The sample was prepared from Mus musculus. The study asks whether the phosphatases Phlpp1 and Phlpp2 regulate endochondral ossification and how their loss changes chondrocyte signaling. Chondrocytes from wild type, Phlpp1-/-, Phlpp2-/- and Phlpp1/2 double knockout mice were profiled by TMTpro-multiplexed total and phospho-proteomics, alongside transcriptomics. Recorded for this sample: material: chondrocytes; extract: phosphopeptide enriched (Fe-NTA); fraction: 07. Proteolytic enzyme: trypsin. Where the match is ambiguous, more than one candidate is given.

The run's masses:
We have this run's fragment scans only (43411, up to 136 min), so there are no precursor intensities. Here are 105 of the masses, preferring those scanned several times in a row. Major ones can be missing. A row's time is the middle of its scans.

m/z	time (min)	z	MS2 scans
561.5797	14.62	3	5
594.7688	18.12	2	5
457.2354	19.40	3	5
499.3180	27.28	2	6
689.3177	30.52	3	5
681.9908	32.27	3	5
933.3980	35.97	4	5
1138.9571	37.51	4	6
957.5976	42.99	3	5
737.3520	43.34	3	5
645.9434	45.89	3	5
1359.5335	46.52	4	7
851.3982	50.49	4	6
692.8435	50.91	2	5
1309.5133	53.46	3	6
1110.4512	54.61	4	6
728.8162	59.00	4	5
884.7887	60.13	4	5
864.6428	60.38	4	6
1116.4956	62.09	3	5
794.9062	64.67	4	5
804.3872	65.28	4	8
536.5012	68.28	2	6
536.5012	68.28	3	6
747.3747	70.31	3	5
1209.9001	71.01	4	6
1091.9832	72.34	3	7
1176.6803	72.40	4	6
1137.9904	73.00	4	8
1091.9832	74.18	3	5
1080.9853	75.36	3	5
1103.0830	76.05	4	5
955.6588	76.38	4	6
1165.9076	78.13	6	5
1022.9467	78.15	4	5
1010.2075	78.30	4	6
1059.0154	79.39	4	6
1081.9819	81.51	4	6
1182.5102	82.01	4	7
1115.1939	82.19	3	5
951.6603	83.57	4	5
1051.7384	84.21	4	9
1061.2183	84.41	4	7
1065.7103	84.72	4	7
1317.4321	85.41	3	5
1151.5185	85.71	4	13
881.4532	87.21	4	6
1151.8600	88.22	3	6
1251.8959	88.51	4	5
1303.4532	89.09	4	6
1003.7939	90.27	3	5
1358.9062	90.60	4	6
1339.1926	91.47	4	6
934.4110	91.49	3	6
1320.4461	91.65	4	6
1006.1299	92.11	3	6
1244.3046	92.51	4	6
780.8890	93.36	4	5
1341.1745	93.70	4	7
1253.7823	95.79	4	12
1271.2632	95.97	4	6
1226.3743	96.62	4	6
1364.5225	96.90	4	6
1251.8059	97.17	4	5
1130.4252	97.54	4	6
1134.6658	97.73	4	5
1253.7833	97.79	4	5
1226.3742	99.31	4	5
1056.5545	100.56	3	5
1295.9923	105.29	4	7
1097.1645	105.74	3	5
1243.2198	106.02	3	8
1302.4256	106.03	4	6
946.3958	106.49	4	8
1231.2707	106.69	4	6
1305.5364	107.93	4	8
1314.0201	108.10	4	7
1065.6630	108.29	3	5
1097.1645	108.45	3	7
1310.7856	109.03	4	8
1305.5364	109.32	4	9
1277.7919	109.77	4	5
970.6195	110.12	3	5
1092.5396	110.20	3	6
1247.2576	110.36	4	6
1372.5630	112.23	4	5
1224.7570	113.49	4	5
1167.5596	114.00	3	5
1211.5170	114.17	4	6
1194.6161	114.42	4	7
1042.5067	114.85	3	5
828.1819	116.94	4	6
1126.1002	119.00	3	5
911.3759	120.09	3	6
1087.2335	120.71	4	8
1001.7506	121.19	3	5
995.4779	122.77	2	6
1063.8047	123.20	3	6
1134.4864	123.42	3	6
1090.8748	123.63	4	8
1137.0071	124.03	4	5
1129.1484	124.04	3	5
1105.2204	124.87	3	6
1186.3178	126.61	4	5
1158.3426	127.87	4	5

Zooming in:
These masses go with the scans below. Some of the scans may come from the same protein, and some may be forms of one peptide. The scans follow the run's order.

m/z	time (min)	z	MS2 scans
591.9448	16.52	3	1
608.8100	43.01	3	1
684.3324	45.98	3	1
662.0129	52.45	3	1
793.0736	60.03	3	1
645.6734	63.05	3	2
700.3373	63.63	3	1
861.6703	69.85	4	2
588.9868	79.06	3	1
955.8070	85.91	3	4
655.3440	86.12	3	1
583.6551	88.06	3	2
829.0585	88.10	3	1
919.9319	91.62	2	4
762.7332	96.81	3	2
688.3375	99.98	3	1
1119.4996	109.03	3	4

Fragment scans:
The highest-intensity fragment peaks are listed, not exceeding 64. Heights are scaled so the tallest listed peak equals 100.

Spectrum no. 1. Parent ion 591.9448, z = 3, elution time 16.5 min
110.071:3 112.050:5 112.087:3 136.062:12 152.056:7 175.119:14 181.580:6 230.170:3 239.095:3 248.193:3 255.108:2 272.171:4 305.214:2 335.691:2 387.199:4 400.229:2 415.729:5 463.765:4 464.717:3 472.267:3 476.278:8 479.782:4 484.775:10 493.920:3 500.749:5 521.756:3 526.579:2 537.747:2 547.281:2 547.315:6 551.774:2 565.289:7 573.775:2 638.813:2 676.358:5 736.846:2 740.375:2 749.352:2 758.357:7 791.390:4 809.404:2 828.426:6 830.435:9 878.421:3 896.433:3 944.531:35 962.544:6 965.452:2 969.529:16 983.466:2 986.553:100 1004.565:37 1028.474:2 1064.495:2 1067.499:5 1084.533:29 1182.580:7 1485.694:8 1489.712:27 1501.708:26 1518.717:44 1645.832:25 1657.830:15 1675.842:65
Peaks accounted for: {"R-NH3 immonium": 112.087, "y1": 175.119, "y2": 272.171, "cleaved tag": 305.214, "y5++": 335.691, "y3": 400.229, "b2": 476.278, "y9-H3PO4++": 500.749, "b3": 547.315, "b10-H3PO4++": 638.813, "b4": 676.358, "y6-NH3": 740.375}
Proposed sequence: [+304.2071]-GNAES[+79.9663]SSSNRQPR (confidence 35%); [+304.2071]-GNAESS[+79.9663]SSNRQPR (confidence 30%); [+304.2071]-GNAESSS[+79.9663]SNRQPR (confidence 20%)
The site of the modification is ambiguous.

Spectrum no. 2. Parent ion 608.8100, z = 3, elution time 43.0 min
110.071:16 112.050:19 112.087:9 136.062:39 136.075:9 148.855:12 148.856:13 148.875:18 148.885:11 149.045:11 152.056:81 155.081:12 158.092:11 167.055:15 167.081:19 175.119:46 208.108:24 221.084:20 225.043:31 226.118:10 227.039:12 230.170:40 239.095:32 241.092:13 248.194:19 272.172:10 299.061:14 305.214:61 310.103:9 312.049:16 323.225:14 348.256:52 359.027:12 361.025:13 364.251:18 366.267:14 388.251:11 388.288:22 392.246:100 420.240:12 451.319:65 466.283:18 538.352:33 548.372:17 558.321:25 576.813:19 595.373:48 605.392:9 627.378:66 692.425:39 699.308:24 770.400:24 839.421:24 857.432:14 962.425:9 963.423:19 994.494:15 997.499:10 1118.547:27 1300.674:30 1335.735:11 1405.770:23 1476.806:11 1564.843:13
Peaks accounted for: no assignments
Proposed sequence: none found

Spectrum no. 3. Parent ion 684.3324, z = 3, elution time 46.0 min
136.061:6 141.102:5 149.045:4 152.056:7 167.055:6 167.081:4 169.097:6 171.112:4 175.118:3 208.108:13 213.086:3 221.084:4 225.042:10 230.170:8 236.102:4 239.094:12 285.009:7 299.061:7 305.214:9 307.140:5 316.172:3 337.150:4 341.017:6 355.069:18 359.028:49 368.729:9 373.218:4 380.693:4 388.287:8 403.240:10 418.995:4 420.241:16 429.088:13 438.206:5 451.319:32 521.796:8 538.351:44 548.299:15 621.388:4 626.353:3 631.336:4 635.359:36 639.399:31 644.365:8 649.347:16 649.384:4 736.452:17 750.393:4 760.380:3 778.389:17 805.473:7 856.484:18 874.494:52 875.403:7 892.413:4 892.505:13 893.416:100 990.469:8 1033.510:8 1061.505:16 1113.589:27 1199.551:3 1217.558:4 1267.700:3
Peaks accounted for: {"internal PA-CO": 141.102, "internal PA": 169.097, "internal DP": 213.086, "cleaved tag": 305.214, "y4++": 368.729, "y5-H3PO4++": 403.240, "b1": 420.241, "y1": 451.319, "y2": 538.351, "b2": 548.299, "y3-H2O": 621.388, "b3-H2O": 631.336, "y3": 639.399, "b3": 649.347, "y4": 736.452, "a4": 750.393, "b4-H2O": 760.380, "b4": 778.389, "y5-H3PO4": 805.473, "b5-H2O": 875.403, "y6-H3PO4": 892.505, "b5": 893.416, "b6": 990.469, "a7": 1033.510, "b7": 1061.505, "b9-H3PO4": 1217.558}
Proposed sequence: [+304.2071]-DQTEDPASS[+79.9663]PTSK[+304.2071] (confidence 98%)

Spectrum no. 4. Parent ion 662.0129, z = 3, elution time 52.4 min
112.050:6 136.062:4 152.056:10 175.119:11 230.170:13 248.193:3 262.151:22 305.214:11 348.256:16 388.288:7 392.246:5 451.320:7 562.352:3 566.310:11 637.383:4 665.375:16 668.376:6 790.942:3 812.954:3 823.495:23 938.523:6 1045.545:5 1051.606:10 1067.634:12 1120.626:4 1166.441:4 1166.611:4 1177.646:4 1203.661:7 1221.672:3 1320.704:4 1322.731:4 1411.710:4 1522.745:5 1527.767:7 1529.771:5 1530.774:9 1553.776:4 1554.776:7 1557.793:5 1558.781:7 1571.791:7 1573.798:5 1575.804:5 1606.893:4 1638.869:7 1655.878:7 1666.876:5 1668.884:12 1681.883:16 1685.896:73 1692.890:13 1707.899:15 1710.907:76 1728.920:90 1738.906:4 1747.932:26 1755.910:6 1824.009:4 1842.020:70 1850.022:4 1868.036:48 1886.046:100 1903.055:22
Peaks accounted for: {"y1": 175.119, "y2": 262.151, "cleaved tag": 305.214, "b1": 392.246, "b3": 566.310, "a4": 637.383, "b4": 665.375, "b10-H3PO4++": 812.954, "y4": 823.495, "y5": 938.523, "y6": 1051.606, "y7-H3PO4": 1120.626, "y8-H3PO4": 1221.672}
Proposed sequence: [+304.2071]-SSSVTS[+79.9663]IDK[+304.2071]ESR (confidence 75%); [+304.2071]-SSSVT[+79.9663]SIDK[+304.2071]ESR (confidence 15%)
The site of the modification is ambiguous.

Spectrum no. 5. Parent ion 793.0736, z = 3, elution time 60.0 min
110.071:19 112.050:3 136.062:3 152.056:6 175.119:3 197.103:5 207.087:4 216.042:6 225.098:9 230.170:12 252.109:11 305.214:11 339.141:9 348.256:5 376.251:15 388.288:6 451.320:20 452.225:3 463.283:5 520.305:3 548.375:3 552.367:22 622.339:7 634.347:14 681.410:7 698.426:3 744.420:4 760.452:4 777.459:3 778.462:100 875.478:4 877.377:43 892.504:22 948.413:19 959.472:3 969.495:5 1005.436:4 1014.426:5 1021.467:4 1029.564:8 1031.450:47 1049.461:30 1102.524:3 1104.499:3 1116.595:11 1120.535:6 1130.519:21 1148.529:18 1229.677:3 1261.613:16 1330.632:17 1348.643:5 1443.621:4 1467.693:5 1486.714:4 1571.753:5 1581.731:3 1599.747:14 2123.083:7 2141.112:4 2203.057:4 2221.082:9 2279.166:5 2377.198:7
Peaks accounted for: {"H immonium": 110.071, "internal SH-CO": 197.103, "internal SH-H2O": 207.087, "Y(ph) immonium": 216.042, "internal SH": 225.098, "internal HN": 252.109, "cleaved tag": 305.214, "internal SHN": 339.141, "a1": 348.256, "b1": 376.251, "y1": 451.320, "internal ISHN": 452.225, "b2": 463.283, "b3": 520.305, "y2": 552.367, "b4": 634.347, "y3": 681.410, "y4-H2O": 760.452, "y4": 778.462, "y5-NH3": 875.478, "b5": 877.377, "y5": 892.504, "b6": 948.413, "a7": 1021.467, "y6": 1029.564, "b7-H2O": 1031.450, "b7": 1049.461, "y7": 1116.595, "a8": 1120.535, "b8-H2O": 1130.519, "b8": 1148.529, "y8": 1229.677, "b9": 1261.613, "b10-H2O": 1330.632, "b10": 1348.643, "b11-H2O": 1467.693, "a12": 1571.753, "b12-H2O": 1581.731, "b12": 1599.747, "precursor": 2377.198}
Proposed sequence: [+304.2071]-ASGNY[+79.9663]ATVISHNPETK[+304.2071] (confidence 99%)

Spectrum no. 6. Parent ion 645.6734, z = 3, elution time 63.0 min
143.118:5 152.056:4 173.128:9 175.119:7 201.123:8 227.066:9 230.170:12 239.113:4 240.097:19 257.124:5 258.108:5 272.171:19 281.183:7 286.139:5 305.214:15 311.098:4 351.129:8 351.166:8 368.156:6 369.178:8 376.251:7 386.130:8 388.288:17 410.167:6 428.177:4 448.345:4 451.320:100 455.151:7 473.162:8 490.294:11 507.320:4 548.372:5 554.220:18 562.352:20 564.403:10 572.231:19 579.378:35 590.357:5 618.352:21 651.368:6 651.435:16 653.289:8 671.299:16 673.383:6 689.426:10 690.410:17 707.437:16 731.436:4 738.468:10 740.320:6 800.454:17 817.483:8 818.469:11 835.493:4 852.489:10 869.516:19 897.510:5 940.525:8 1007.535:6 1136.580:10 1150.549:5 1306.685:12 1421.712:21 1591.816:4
Peaks accounted for: {"cleaved tag": 305.214, "b1": 376.251, "y1": 451.320, "b2": 490.294, "y2": 564.403, "a3": 590.357, "b3": 618.352, "y3": 651.435, "b4": 731.436, "y4": 738.468, "b5-H2O": 800.454, "b5": 818.469, "b6-H2O": 897.510}
Proposed sequence: [+304.2071]-ANQISPS[+79.9663]N[+0.9840]SSLK[+304.2071] (confidence 90%)

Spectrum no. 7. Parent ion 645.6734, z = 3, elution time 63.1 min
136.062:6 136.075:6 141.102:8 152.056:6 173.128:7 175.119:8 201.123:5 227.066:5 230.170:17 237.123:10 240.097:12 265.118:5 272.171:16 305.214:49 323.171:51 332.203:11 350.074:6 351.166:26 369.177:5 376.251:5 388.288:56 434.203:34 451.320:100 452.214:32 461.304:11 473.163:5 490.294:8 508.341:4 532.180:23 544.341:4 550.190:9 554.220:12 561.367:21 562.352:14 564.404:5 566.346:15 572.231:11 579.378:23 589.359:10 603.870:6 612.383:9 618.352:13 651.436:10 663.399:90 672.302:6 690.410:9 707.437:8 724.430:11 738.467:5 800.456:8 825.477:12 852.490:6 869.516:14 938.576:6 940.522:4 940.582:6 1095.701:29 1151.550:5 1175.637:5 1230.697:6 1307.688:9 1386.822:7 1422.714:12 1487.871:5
Same precursor as scan 6 and at about the same time. The peaks in common include that scan's b1, b2, b3, y1, y2, y3 and y4.
Peaks accounted for: {"cleaved tag": 305.214, "b1": 376.251, "y1": 451.320, "b2": 490.294, "y2": 564.404, "b3": 618.352, "y3": 651.436, "y4": 738.467, "b5-H2O": 800.456}
Proposed sequence: [+304.2071]-ANQISPS[+79.9663]N[+0.9840]SSLK[+304.2071] (confidence 65%)

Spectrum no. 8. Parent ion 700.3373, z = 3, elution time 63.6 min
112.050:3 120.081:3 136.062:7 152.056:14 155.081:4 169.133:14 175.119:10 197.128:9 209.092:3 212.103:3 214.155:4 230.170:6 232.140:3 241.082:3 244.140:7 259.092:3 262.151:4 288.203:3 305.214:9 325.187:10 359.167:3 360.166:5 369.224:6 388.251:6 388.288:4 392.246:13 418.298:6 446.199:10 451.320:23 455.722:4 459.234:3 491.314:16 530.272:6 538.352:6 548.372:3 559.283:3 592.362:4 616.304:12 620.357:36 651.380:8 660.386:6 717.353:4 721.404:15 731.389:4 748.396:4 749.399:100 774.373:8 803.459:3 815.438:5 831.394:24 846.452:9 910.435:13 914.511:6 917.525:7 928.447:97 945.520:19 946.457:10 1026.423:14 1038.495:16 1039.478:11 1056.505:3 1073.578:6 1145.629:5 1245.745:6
Peaks accounted for: {"internal PG": 155.081, "internal PV-CO": 169.133, "y1": 175.119, "internal PV": 197.128, "internal PGG": 212.103, "internal EE-H2O": 241.082, "y2-H3PO4": 244.140, "internal EE": 259.092, "cleaved tag": 305.214, "internal PVQ": 325.187, "y3-H3PO4": 359.167, "b1": 392.246, "y4-H3PO4": 446.199, "b2": 491.314, "y5-H3PO4": 559.283, "a3": 592.362, "y6-H3PO4": 616.304, "b3": 620.357, "y7-H3PO4": 717.353, "a4": 721.404, "b4-H2O": 731.389, "b4": 749.399, "y8-H3PO4": 774.373, "y9-H3PO4": 831.394, "b5": 846.452, "a6": 917.525, "y10-H3PO4": 928.447, "b6": 945.520, "y10": 1026.423, "y11-H3PO4": 1056.505, "b7": 1073.578}
Proposed sequence: [+304.2071]-SVEEPVQPGGTGLSDS[+79.9663]R (confidence 70%); [+304.2071]-SVEEPVQPGGTGLS[+79.9663]DSR (confidence 25%)
The site of the modification is ambiguous.

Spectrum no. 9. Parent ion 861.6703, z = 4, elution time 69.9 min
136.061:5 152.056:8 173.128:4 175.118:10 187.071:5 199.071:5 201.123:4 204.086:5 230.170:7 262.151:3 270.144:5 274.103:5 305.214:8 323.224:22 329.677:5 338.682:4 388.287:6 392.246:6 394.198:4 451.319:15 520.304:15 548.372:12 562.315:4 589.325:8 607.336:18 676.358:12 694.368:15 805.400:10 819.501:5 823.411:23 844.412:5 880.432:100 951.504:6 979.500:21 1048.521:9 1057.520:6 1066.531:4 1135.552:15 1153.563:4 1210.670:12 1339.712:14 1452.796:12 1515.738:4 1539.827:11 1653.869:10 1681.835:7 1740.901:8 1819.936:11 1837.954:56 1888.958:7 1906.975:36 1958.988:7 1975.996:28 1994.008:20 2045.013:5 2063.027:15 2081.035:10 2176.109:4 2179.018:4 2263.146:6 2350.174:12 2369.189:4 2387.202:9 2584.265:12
Peaks accounted for: no assignments
Proposed sequence: not identified

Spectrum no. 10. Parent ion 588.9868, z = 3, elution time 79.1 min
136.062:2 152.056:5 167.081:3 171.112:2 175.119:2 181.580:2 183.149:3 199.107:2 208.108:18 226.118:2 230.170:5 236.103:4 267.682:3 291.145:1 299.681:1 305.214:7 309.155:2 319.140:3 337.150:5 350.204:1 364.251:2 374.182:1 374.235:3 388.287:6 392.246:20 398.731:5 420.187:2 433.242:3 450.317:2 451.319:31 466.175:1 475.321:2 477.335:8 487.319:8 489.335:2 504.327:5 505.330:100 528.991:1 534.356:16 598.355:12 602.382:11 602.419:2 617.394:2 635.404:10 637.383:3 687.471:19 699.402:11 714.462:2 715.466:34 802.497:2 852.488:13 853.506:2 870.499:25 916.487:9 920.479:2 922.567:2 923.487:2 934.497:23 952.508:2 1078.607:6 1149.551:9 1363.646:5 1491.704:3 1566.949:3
Peaks accounted for: {"internal PT-CO": 171.112, "internal PT": 199.107, "y2-CH4SO++": 267.682, "y2++": 299.681, "cleaved tag": 305.214, "y3++": 350.204, "a1": 364.251, "b1": 392.246, "y4++": 398.731, "y5-H3PO4++": 433.242, "y1": 451.319, "a2": 477.335, "b2-H2O": 487.319, "b2": 505.330, "y2-CH4SO": 534.356, "y2": 598.355, "b3": 602.382, "y3-CH4SO": 635.404, "a4": 687.471, "y3": 699.402, "b4": 715.466, "b5": 802.497, "y6-H3PO4": 952.508}
Proposed sequence: [+304.2071]-SLPLSS[+79.9663]PTM[+15.9949]K[+304.2071] (confidence 99%)

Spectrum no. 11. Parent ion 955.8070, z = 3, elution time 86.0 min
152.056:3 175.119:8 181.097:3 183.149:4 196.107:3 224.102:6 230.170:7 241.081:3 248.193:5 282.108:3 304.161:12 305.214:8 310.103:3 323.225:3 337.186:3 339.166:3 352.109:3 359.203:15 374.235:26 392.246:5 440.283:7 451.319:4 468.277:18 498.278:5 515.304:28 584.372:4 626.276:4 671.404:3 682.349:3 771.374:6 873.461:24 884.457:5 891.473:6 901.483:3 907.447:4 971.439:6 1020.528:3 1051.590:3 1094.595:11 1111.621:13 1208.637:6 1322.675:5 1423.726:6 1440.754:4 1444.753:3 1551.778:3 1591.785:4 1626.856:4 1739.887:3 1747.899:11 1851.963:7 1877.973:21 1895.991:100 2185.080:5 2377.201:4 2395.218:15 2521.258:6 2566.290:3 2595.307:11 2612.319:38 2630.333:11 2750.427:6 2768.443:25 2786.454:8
Peaks accounted for: {"y1": 175.119, "y2": 304.161, "cleaved tag": 305.214, "a1": 440.283, "b1": 468.277, "b6-H3PO4": 907.447, "b7-H3PO4": 1020.528, "y7": 1208.637, "b11-H3PO4": 1444.753, "y10": 1551.778, "y12": 1747.899}
Proposed sequence: [+304.2071]-YPSGS[+79.9663]EIPVVEDEEK[+304.2071]VDER (confidence 60%); [+304.2071]-YPS[+79.9663]GSEIPVVEDEEK[+304.2071]VDER (confidence 30%)
The site of the modification is ambiguous.

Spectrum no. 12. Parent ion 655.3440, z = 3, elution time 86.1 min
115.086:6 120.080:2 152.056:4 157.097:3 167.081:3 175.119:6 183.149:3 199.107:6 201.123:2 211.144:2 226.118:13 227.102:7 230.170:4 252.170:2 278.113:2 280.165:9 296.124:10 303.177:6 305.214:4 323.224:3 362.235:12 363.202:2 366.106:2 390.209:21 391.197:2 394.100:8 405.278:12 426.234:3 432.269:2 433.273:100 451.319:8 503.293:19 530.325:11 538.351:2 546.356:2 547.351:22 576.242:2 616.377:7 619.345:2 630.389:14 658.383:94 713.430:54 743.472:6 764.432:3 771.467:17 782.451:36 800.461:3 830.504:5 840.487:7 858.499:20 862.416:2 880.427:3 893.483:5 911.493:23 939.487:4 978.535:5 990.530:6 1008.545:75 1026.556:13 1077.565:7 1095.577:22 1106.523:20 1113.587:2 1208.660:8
Peaks accounted for: {"y1": 175.119, "internal PL-CO": 183.149, "internal PE-CO": 199.107, "internal LS": 201.123, "internal PL": 211.144, "internal PQ": 226.118, "internal PE": 227.102, "y3": 303.177, "cleaved tag": 305.214, "b1": 362.235, "y4": 390.209, "internal PES[+79.9663]": 394.100, "a2": 405.278, "internal PQLS": 426.234, "b2": 433.273, "y5": 503.293, "b3": 530.325, "y6": 616.377, "a4": 630.389, "b4": 658.383, "y7": 713.430, "a5": 743.472, "b5": 771.467, "y8-H3PO4": 782.451, "a6": 830.504, "b6-H2O": 840.487, "b6": 858.499, "y8-H2O": 862.416, "y8": 880.427, "y9-H3PO4": 911.493, "y10-H3PO4": 1008.545, "y11-H3PO4": 1095.577, "y10": 1106.523, "y12-H3PO4": 1208.660}
Proposed sequence: [+304.2071]-GAPQLSPES[+79.9663]PLLSGAR (confidence 99%)

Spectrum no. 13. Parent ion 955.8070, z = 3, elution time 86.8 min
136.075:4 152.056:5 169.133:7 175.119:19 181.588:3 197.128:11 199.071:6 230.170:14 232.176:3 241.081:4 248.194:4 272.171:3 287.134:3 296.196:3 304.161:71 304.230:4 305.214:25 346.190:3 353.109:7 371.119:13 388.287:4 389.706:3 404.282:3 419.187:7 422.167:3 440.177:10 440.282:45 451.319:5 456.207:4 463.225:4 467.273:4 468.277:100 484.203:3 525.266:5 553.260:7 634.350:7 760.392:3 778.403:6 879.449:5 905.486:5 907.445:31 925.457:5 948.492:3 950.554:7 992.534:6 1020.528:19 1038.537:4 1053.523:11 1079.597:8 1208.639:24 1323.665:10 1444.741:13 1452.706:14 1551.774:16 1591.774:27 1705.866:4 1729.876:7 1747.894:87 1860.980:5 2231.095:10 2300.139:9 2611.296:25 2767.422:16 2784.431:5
Peaks accounted for: {"Y immonium": 136.075, "internal PV-CO": 169.133, "y1": 175.119, "internal PV": 197.128, "y2-NH3": 287.134, "internal PVV": 296.196, "y2": 304.161, "cleaved tag": 305.214, "y3": 419.187, "a1": 440.282, "y5-NH3++": 467.273, "b1": 468.277, "b3-H3PO4": 634.350, "b5-H3PO4": 778.403, "b6-H3PO4": 907.445, "y5": 950.554, "b7-H3PO4": 1020.528, "y6": 1079.597, "y7": 1208.639, "y8": 1323.665, "y9": 1452.706, "y10": 1551.774, "y12-H2O": 1729.876, "y12": 1747.894, "y13": 1860.980, "y18-H3PO4": 2300.139}
Proposed sequence: [+304.2071]-YPS[+79.9663]GSEIPVVEDEEK[+304.2071]VDER (confidence 75%); [+304.2071]-YPSGS[+79.9663]EIPVVEDEEK[+304.2071]VDER (confidence 25%)
The site of the modification is ambiguous.

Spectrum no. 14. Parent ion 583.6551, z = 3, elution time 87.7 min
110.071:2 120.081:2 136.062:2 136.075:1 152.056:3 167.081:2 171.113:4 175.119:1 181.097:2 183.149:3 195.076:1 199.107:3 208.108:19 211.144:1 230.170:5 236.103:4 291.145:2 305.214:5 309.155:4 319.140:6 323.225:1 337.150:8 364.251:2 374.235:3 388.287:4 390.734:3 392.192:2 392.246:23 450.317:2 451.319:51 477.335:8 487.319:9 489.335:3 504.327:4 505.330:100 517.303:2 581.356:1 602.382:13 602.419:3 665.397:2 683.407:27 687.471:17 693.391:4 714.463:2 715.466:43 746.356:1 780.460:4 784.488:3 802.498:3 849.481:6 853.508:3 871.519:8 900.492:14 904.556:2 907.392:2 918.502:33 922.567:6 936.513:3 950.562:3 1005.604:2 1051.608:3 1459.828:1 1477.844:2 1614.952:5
Compared with scan 10, this peptide measures about 16.00 Da lighter. Recurring here: that scan's b1, b2, b3, b4, b5 and y1. Shifted by that mass, divided by the ion's charge: that scan's y3 to 683.407, y4++ to 390.734.
Peaks accounted for: {"internal PT-CO": 171.113, "internal PT-H2O": 181.097, "internal LP-CO": 183.149, "internal PT": 199.107, "internal LP": 211.144, "cleaved tag": 305.214, "a1": 364.251, "y4++": 390.734, "b1": 392.246, "y1": 451.319, "a2": 477.335, "b2-H2O": 487.319, "b2": 505.330, "b3": 602.382, "y3-H2O": 665.397, "y3": 683.407, "a4": 687.471, "b4": 715.466, "y4": 780.460, "b5-H2O": 784.488, "b5": 802.498, "y5-H3PO4": 849.481, "b6-H3PO4": 871.519, "y6-H3PO4": 936.513}
Proposed sequence: [+304.2071]-SLPLSS[+79.9663]PTMK[+304.2071] (confidence 99%)

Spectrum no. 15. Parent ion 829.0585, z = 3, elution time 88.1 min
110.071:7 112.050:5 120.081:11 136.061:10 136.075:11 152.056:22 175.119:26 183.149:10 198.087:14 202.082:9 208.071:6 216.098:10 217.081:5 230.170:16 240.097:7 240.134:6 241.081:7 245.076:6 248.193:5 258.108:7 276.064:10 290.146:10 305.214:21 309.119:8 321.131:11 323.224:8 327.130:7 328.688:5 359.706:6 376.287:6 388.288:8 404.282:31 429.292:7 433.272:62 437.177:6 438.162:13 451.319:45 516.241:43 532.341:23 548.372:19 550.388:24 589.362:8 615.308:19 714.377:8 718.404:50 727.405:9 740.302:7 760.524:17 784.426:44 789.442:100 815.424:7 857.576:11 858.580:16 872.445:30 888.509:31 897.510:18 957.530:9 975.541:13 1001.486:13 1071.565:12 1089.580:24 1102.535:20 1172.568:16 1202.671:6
Peaks accounted for: {"y1": 175.119, "y2": 290.146, "cleaved tag": 305.214, "b1": 433.272, "y4": 516.241, "y5": 615.308, "y6": 714.377, "b5-H3PO4": 727.405, "b6-H3PO4": 784.426, "y7": 815.424, "y8": 872.445, "b7-H3PO4": 897.510, "y9": 1001.486, "y10": 1102.535, "b9-H3PO4": 1172.568}
Proposed sequence: [+304.2071]-QPS[+79.9663]GAGLC[+57.0215]DITEGTVVPEDR (confidence 99%)

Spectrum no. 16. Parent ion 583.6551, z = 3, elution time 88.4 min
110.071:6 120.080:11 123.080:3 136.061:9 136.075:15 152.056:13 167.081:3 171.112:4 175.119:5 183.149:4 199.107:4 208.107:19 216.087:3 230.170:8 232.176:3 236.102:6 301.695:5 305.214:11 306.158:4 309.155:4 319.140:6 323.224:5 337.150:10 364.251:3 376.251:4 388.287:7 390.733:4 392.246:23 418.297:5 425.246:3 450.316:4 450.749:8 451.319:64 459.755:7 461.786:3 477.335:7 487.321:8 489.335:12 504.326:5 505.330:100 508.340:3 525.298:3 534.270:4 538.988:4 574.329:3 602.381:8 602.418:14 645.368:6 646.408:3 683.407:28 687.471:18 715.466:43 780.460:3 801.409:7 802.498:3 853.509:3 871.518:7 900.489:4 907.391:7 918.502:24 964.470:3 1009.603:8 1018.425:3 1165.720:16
The same precursor as scan 14. Shared peaks include scan 14's b2, b3, b4, b5, y1, y3, y4 and y4++.
Peaks accounted for: {"internal PT-CO": 171.112, "internal PT": 199.107, "cleaved tag": 305.214, "a1": 364.251, "y4++": 390.733, "b1": 392.246, "y5-H3PO4++": 425.246, "y1": 451.319, "a2": 477.335, "b2-H2O": 487.321, "b2": 505.330, "y7-H3PO4++": 525.298, "b3": 602.381, "y3": 683.407, "a4": 687.471, "b4": 715.466, "y4": 780.460, "b5": 802.498, "b6-H3PO4": 871.518}
Proposed sequence: [+304.2071]-SLPLSS[+79.9663]PTMK[+304.2071] (confidence 99%)

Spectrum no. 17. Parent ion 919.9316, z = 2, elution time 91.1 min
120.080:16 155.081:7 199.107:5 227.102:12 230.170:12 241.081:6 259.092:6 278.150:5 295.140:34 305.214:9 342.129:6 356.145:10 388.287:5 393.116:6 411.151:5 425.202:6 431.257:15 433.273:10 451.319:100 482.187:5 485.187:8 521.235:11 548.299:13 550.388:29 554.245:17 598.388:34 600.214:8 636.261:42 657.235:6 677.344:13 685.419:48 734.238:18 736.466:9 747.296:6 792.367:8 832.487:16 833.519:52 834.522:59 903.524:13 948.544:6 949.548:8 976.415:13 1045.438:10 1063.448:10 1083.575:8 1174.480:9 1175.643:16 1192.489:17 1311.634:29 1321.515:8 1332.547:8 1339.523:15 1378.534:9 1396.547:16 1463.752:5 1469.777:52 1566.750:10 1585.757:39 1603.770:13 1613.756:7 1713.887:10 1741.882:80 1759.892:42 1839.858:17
Peaks accounted for: {"cleaved tag": 305.214, "y1": 451.319, "y2": 550.388, "y3": 736.466, "y4": 833.519, "y5": 948.544, "y11": 1566.750}
Proposed sequence: [+42.0106]-TEPGAS[+79.9663]PEDPWVK[+304.2071] (confidence 98%)

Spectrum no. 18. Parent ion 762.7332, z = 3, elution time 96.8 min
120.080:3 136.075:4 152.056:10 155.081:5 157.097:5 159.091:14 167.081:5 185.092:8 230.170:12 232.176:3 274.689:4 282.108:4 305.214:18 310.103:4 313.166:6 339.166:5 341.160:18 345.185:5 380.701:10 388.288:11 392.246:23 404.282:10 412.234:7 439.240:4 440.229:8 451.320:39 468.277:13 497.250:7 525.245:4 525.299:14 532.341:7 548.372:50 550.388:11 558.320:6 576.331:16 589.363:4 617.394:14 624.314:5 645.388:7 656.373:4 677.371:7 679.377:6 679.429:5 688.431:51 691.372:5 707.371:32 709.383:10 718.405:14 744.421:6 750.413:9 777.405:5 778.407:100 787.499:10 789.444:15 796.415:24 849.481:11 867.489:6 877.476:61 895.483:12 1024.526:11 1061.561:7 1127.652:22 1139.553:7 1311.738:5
Peaks accounted for: {"internal PG": 155.081, "internal PS-CO": 157.097, "W immonium": 159.091, "internal PS-H2O": 167.081, "internal PS": 185.092, "y2++": 274.689, "cleaved tag": 305.214, "internal PSPG": 339.166, "internal PGW": 341.160, "b1": 392.246, "internal PGWV": 440.229, "y1": 451.320, "internal PSPGW": 525.245, "y2": 548.372, "b3-H2O": 558.320, "b3": 576.331, "y3-H3PO4": 617.394, "internal PSPGWV": 624.314, "y10-H3PO4++": 656.373, "a4": 679.377, "y4-H3PO4": 688.431, "b4": 707.371, "a5": 750.413, "b5": 778.407, "y5-H3PO4": 787.499, "a6": 849.481, "b6": 877.476, "b8": 1061.561, "y8-H3PO4": 1127.652, "y10-H3PO4": 1311.738}
Proposed sequence: [+304.2071]-SPSMAVPSPGWVAS[+79.9663]PK[+304.2071] (confidence 99%)

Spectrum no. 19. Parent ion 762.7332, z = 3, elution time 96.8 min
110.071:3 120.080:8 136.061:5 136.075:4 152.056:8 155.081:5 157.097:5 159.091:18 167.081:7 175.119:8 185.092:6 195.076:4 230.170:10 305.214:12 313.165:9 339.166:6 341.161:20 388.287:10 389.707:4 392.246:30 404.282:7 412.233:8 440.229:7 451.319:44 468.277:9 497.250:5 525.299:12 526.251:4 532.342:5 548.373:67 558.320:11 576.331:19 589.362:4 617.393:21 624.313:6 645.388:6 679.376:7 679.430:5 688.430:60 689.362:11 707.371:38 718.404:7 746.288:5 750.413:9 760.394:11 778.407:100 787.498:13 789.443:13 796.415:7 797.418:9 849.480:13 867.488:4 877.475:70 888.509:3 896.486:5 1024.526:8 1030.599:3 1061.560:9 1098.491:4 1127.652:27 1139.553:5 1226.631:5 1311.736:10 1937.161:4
Same precursor as scan 18 and at about the same time. Shared peaks include scan 18's b1, b3, b4, b5, b6, b8, y1 and y2.
Peaks accounted for: {"internal PG": 155.081, "internal PS-CO": 157.097, "W immonium": 159.091, "internal PS-H2O": 167.081, "internal PS": 185.092, "cleaved tag": 305.214, "internal PSPG": 339.166, "internal PGW": 341.161, "b1": 392.246, "internal PGWV": 440.229, "y1": 451.319, "y2": 548.373, "b3-H2O": 558.320, "b3": 576.331, "y3-H3PO4": 617.393, "internal PSPGWV": 624.313, "a4": 679.376, "y4-H3PO4": 688.430, "b4-H2O": 689.362, "b4": 707.371, "a5": 750.413, "b5-H2O": 760.394, "b5": 778.407, "y5-H3PO4": 787.498, "a6": 849.480, "b6": 877.475, "y7-H3PO4": 1030.599, "b8": 1061.560, "y8-H3PO4": 1127.652, "y10-H3PO4": 1311.736}
Proposed sequence: [+304.2071]-SPSMAVPSPGWVAS[+79.9663]PK[+304.2071] (confidence 99%)

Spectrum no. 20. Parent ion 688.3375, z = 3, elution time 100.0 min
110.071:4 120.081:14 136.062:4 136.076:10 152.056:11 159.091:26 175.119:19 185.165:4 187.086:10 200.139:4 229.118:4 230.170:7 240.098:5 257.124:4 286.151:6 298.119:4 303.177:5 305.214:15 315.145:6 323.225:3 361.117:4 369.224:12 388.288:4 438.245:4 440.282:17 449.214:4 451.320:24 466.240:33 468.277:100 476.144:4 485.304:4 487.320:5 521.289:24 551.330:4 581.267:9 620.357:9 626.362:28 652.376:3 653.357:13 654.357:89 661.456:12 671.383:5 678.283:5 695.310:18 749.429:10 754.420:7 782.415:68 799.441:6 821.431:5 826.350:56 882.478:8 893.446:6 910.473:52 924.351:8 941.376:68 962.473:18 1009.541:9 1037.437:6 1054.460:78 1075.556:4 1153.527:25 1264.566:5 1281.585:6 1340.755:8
Peaks accounted for: {"Y immonium": 136.076, "W immonium": 159.091, "y1": 175.119, "internal ID": 229.118, "internal QQ": 257.124, "y2-NH3": 286.151, "y2": 303.177, "cleaved tag": 305.214, "internal WQ": 315.145, "internal DMN": 361.117, "a1": 440.282, "y3-NH3": 449.214, "y3": 466.240, "b1": 468.277, "internal DMND": 476.144, "y4": 581.267, "a2": 626.362, "b2": 654.357, "y5-NH3": 678.283, "y5": 695.310, "a3": 754.420, "b3": 782.415, "y6": 826.350, "a4": 882.478, "b4-NH3": 893.446, "b4": 910.473, "y7-NH3": 924.351, "y7": 941.376, "b5": 1009.541, "y8-NH3": 1037.437, "y8": 1054.460, "y9": 1153.527, "y10-NH3": 1264.566, "y10": 1281.585}
Proposed sequence: [+304.2071]-YWQQVIDMNDYQR (confidence 99%)

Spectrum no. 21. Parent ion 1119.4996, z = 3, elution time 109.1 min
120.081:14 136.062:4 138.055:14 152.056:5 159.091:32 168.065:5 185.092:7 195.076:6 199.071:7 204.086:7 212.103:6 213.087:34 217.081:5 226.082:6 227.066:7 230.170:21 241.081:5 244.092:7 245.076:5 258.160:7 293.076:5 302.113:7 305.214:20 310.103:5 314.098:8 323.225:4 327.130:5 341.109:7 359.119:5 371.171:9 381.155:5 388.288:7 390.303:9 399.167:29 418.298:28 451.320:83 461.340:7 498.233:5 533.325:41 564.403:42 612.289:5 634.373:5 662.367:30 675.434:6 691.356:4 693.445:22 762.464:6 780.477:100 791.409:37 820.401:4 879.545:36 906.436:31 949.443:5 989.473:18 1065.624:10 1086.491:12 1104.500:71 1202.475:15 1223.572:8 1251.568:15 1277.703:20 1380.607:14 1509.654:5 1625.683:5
Peaks accounted for: {"F immonium": 120.081, "W immonium": 159.091, "internal PD-CO": 185.092, "internal SE-H2O": 199.071, "internal NP": 212.103, "internal PD": 213.087, "internal SE": 217.081, "internal NE-H2O": 226.082, "internal DE-H2O": 227.066, "internal NE": 244.092, "internal DE": 245.076, "internal DW": 302.113, "cleaved tag": 305.214, "internal NPD": 327.130, "internal EDN-H2O": 341.109, "internal EDN": 359.119, "a1": 390.303, "internal PDW": 399.167, "b1": 418.298, "y1": 451.320, "internal PDWV": 498.233, "b2": 533.325, "y2": 564.403, "a3": 634.373, "b3": 662.367, "y3-H2O": 675.434, "y3": 693.445, "y4-H2O": 762.464, "y4": 780.477, "b4": 791.409, "y5": 879.545, "b5": 906.436, "b6-H3PO4": 989.473, "y6": 1065.624, "b7-H3PO4": 1104.500, "b7": 1202.475, "b8-H3PO4": 1251.568, "y8": 1277.703, "b9-H3PO4": 1380.607, "b10-H3PO4": 1509.654}
Proposed sequence: [+304.2071]-LDEEDT[+79.9663]DFEEDNENPDWVSELK[+304.2071] (confidence 99%)

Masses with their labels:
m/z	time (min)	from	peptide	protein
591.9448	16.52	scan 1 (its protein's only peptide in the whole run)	[+304.2071]-GNAES[+79.9663]SSSNRQPR (site uncertain)	Smoc2 (rests on one peptide)
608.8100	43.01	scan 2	not assigned	-
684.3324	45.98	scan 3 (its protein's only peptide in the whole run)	[+304.2071]-DQTEDPASS[+79.9663]PTSK[+304.2071]	Tmem132e (rests on one peptide)
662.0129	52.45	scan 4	[+304.2071]-SSSVTS[+79.9663]IDK[+304.2071]ESR (site uncertain)	Stxbp5
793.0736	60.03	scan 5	[+304.2071]-ASGNY[+79.9663]ATVISHNPETK[+304.2071]	Rpl8
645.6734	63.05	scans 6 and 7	[+304.2071]-ANQISPS[+79.9663]N[+0.9840]SSLK[+304.2071]	Bcl9l
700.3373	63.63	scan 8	[+304.2071]-SVEEPVQPGGTGLSDS[+79.9663]R (site uncertain)	Klc2
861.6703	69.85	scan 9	not assigned	-
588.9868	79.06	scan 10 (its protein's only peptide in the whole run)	[+304.2071]-SLPLSS[+79.9663]PTM[+15.9949]K[+304.2071]	Ankhd1 (rests on one peptide)
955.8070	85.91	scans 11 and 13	[+304.2071]-YPS[+79.9663]GSEIPVVEDEEK[+304.2071]VDER (site uncertain)	Svil
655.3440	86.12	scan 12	[+304.2071]-GAPQLSPES[+79.9663]PLLSGAR	Mlx
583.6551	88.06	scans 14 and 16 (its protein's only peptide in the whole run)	[+304.2071]-SLPLSS[+79.9663]PTMK[+304.2071]	Ankhd1 (rests on one peptide)
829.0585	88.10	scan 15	[+304.2071]-QPS[+79.9663]GAGLC[+57.0215]DITEGTVVPEDR	Stxbp5
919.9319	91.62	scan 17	[+42.0106]-TEPGAS[+79.9663]PEDPWVK[+304.2071]	Mlx
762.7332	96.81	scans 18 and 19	[+304.2071]-SPSMAVPSPGWVAS[+79.9663]PK[+304.2071]	Bcl9l
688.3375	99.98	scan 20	[+304.2071]-YWQQVIDMNDYQR	Ugdh
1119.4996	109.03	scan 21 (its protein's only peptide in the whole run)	[+304.2071]-LDEEDT[+79.9663]DFEEDNENPDWVSELK[+304.2071]	Nek3 (rests on one peptide)

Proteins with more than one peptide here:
- Scans 4 and 15: 2 peptides of Syntaxin-binding protein 5 (Stxbp5, Q8K400). These scans cover residues 691-710 and 781-792 of its 1152 residues.
- Scans 6, 18 and 19: 2 peptides of B-cell CLL/lymphoma 9-like protein (Bcl9l, Q67FY2). These scans cover residues 84-95 and 994-1009 of its 1494 residues. Scan 7 may belong here too.
- Scans 12 and 17: 2 peptides of Max-like protein X (Mlx, O08609). These scans cover residues 2-14 and 40-55 of its 298 residues.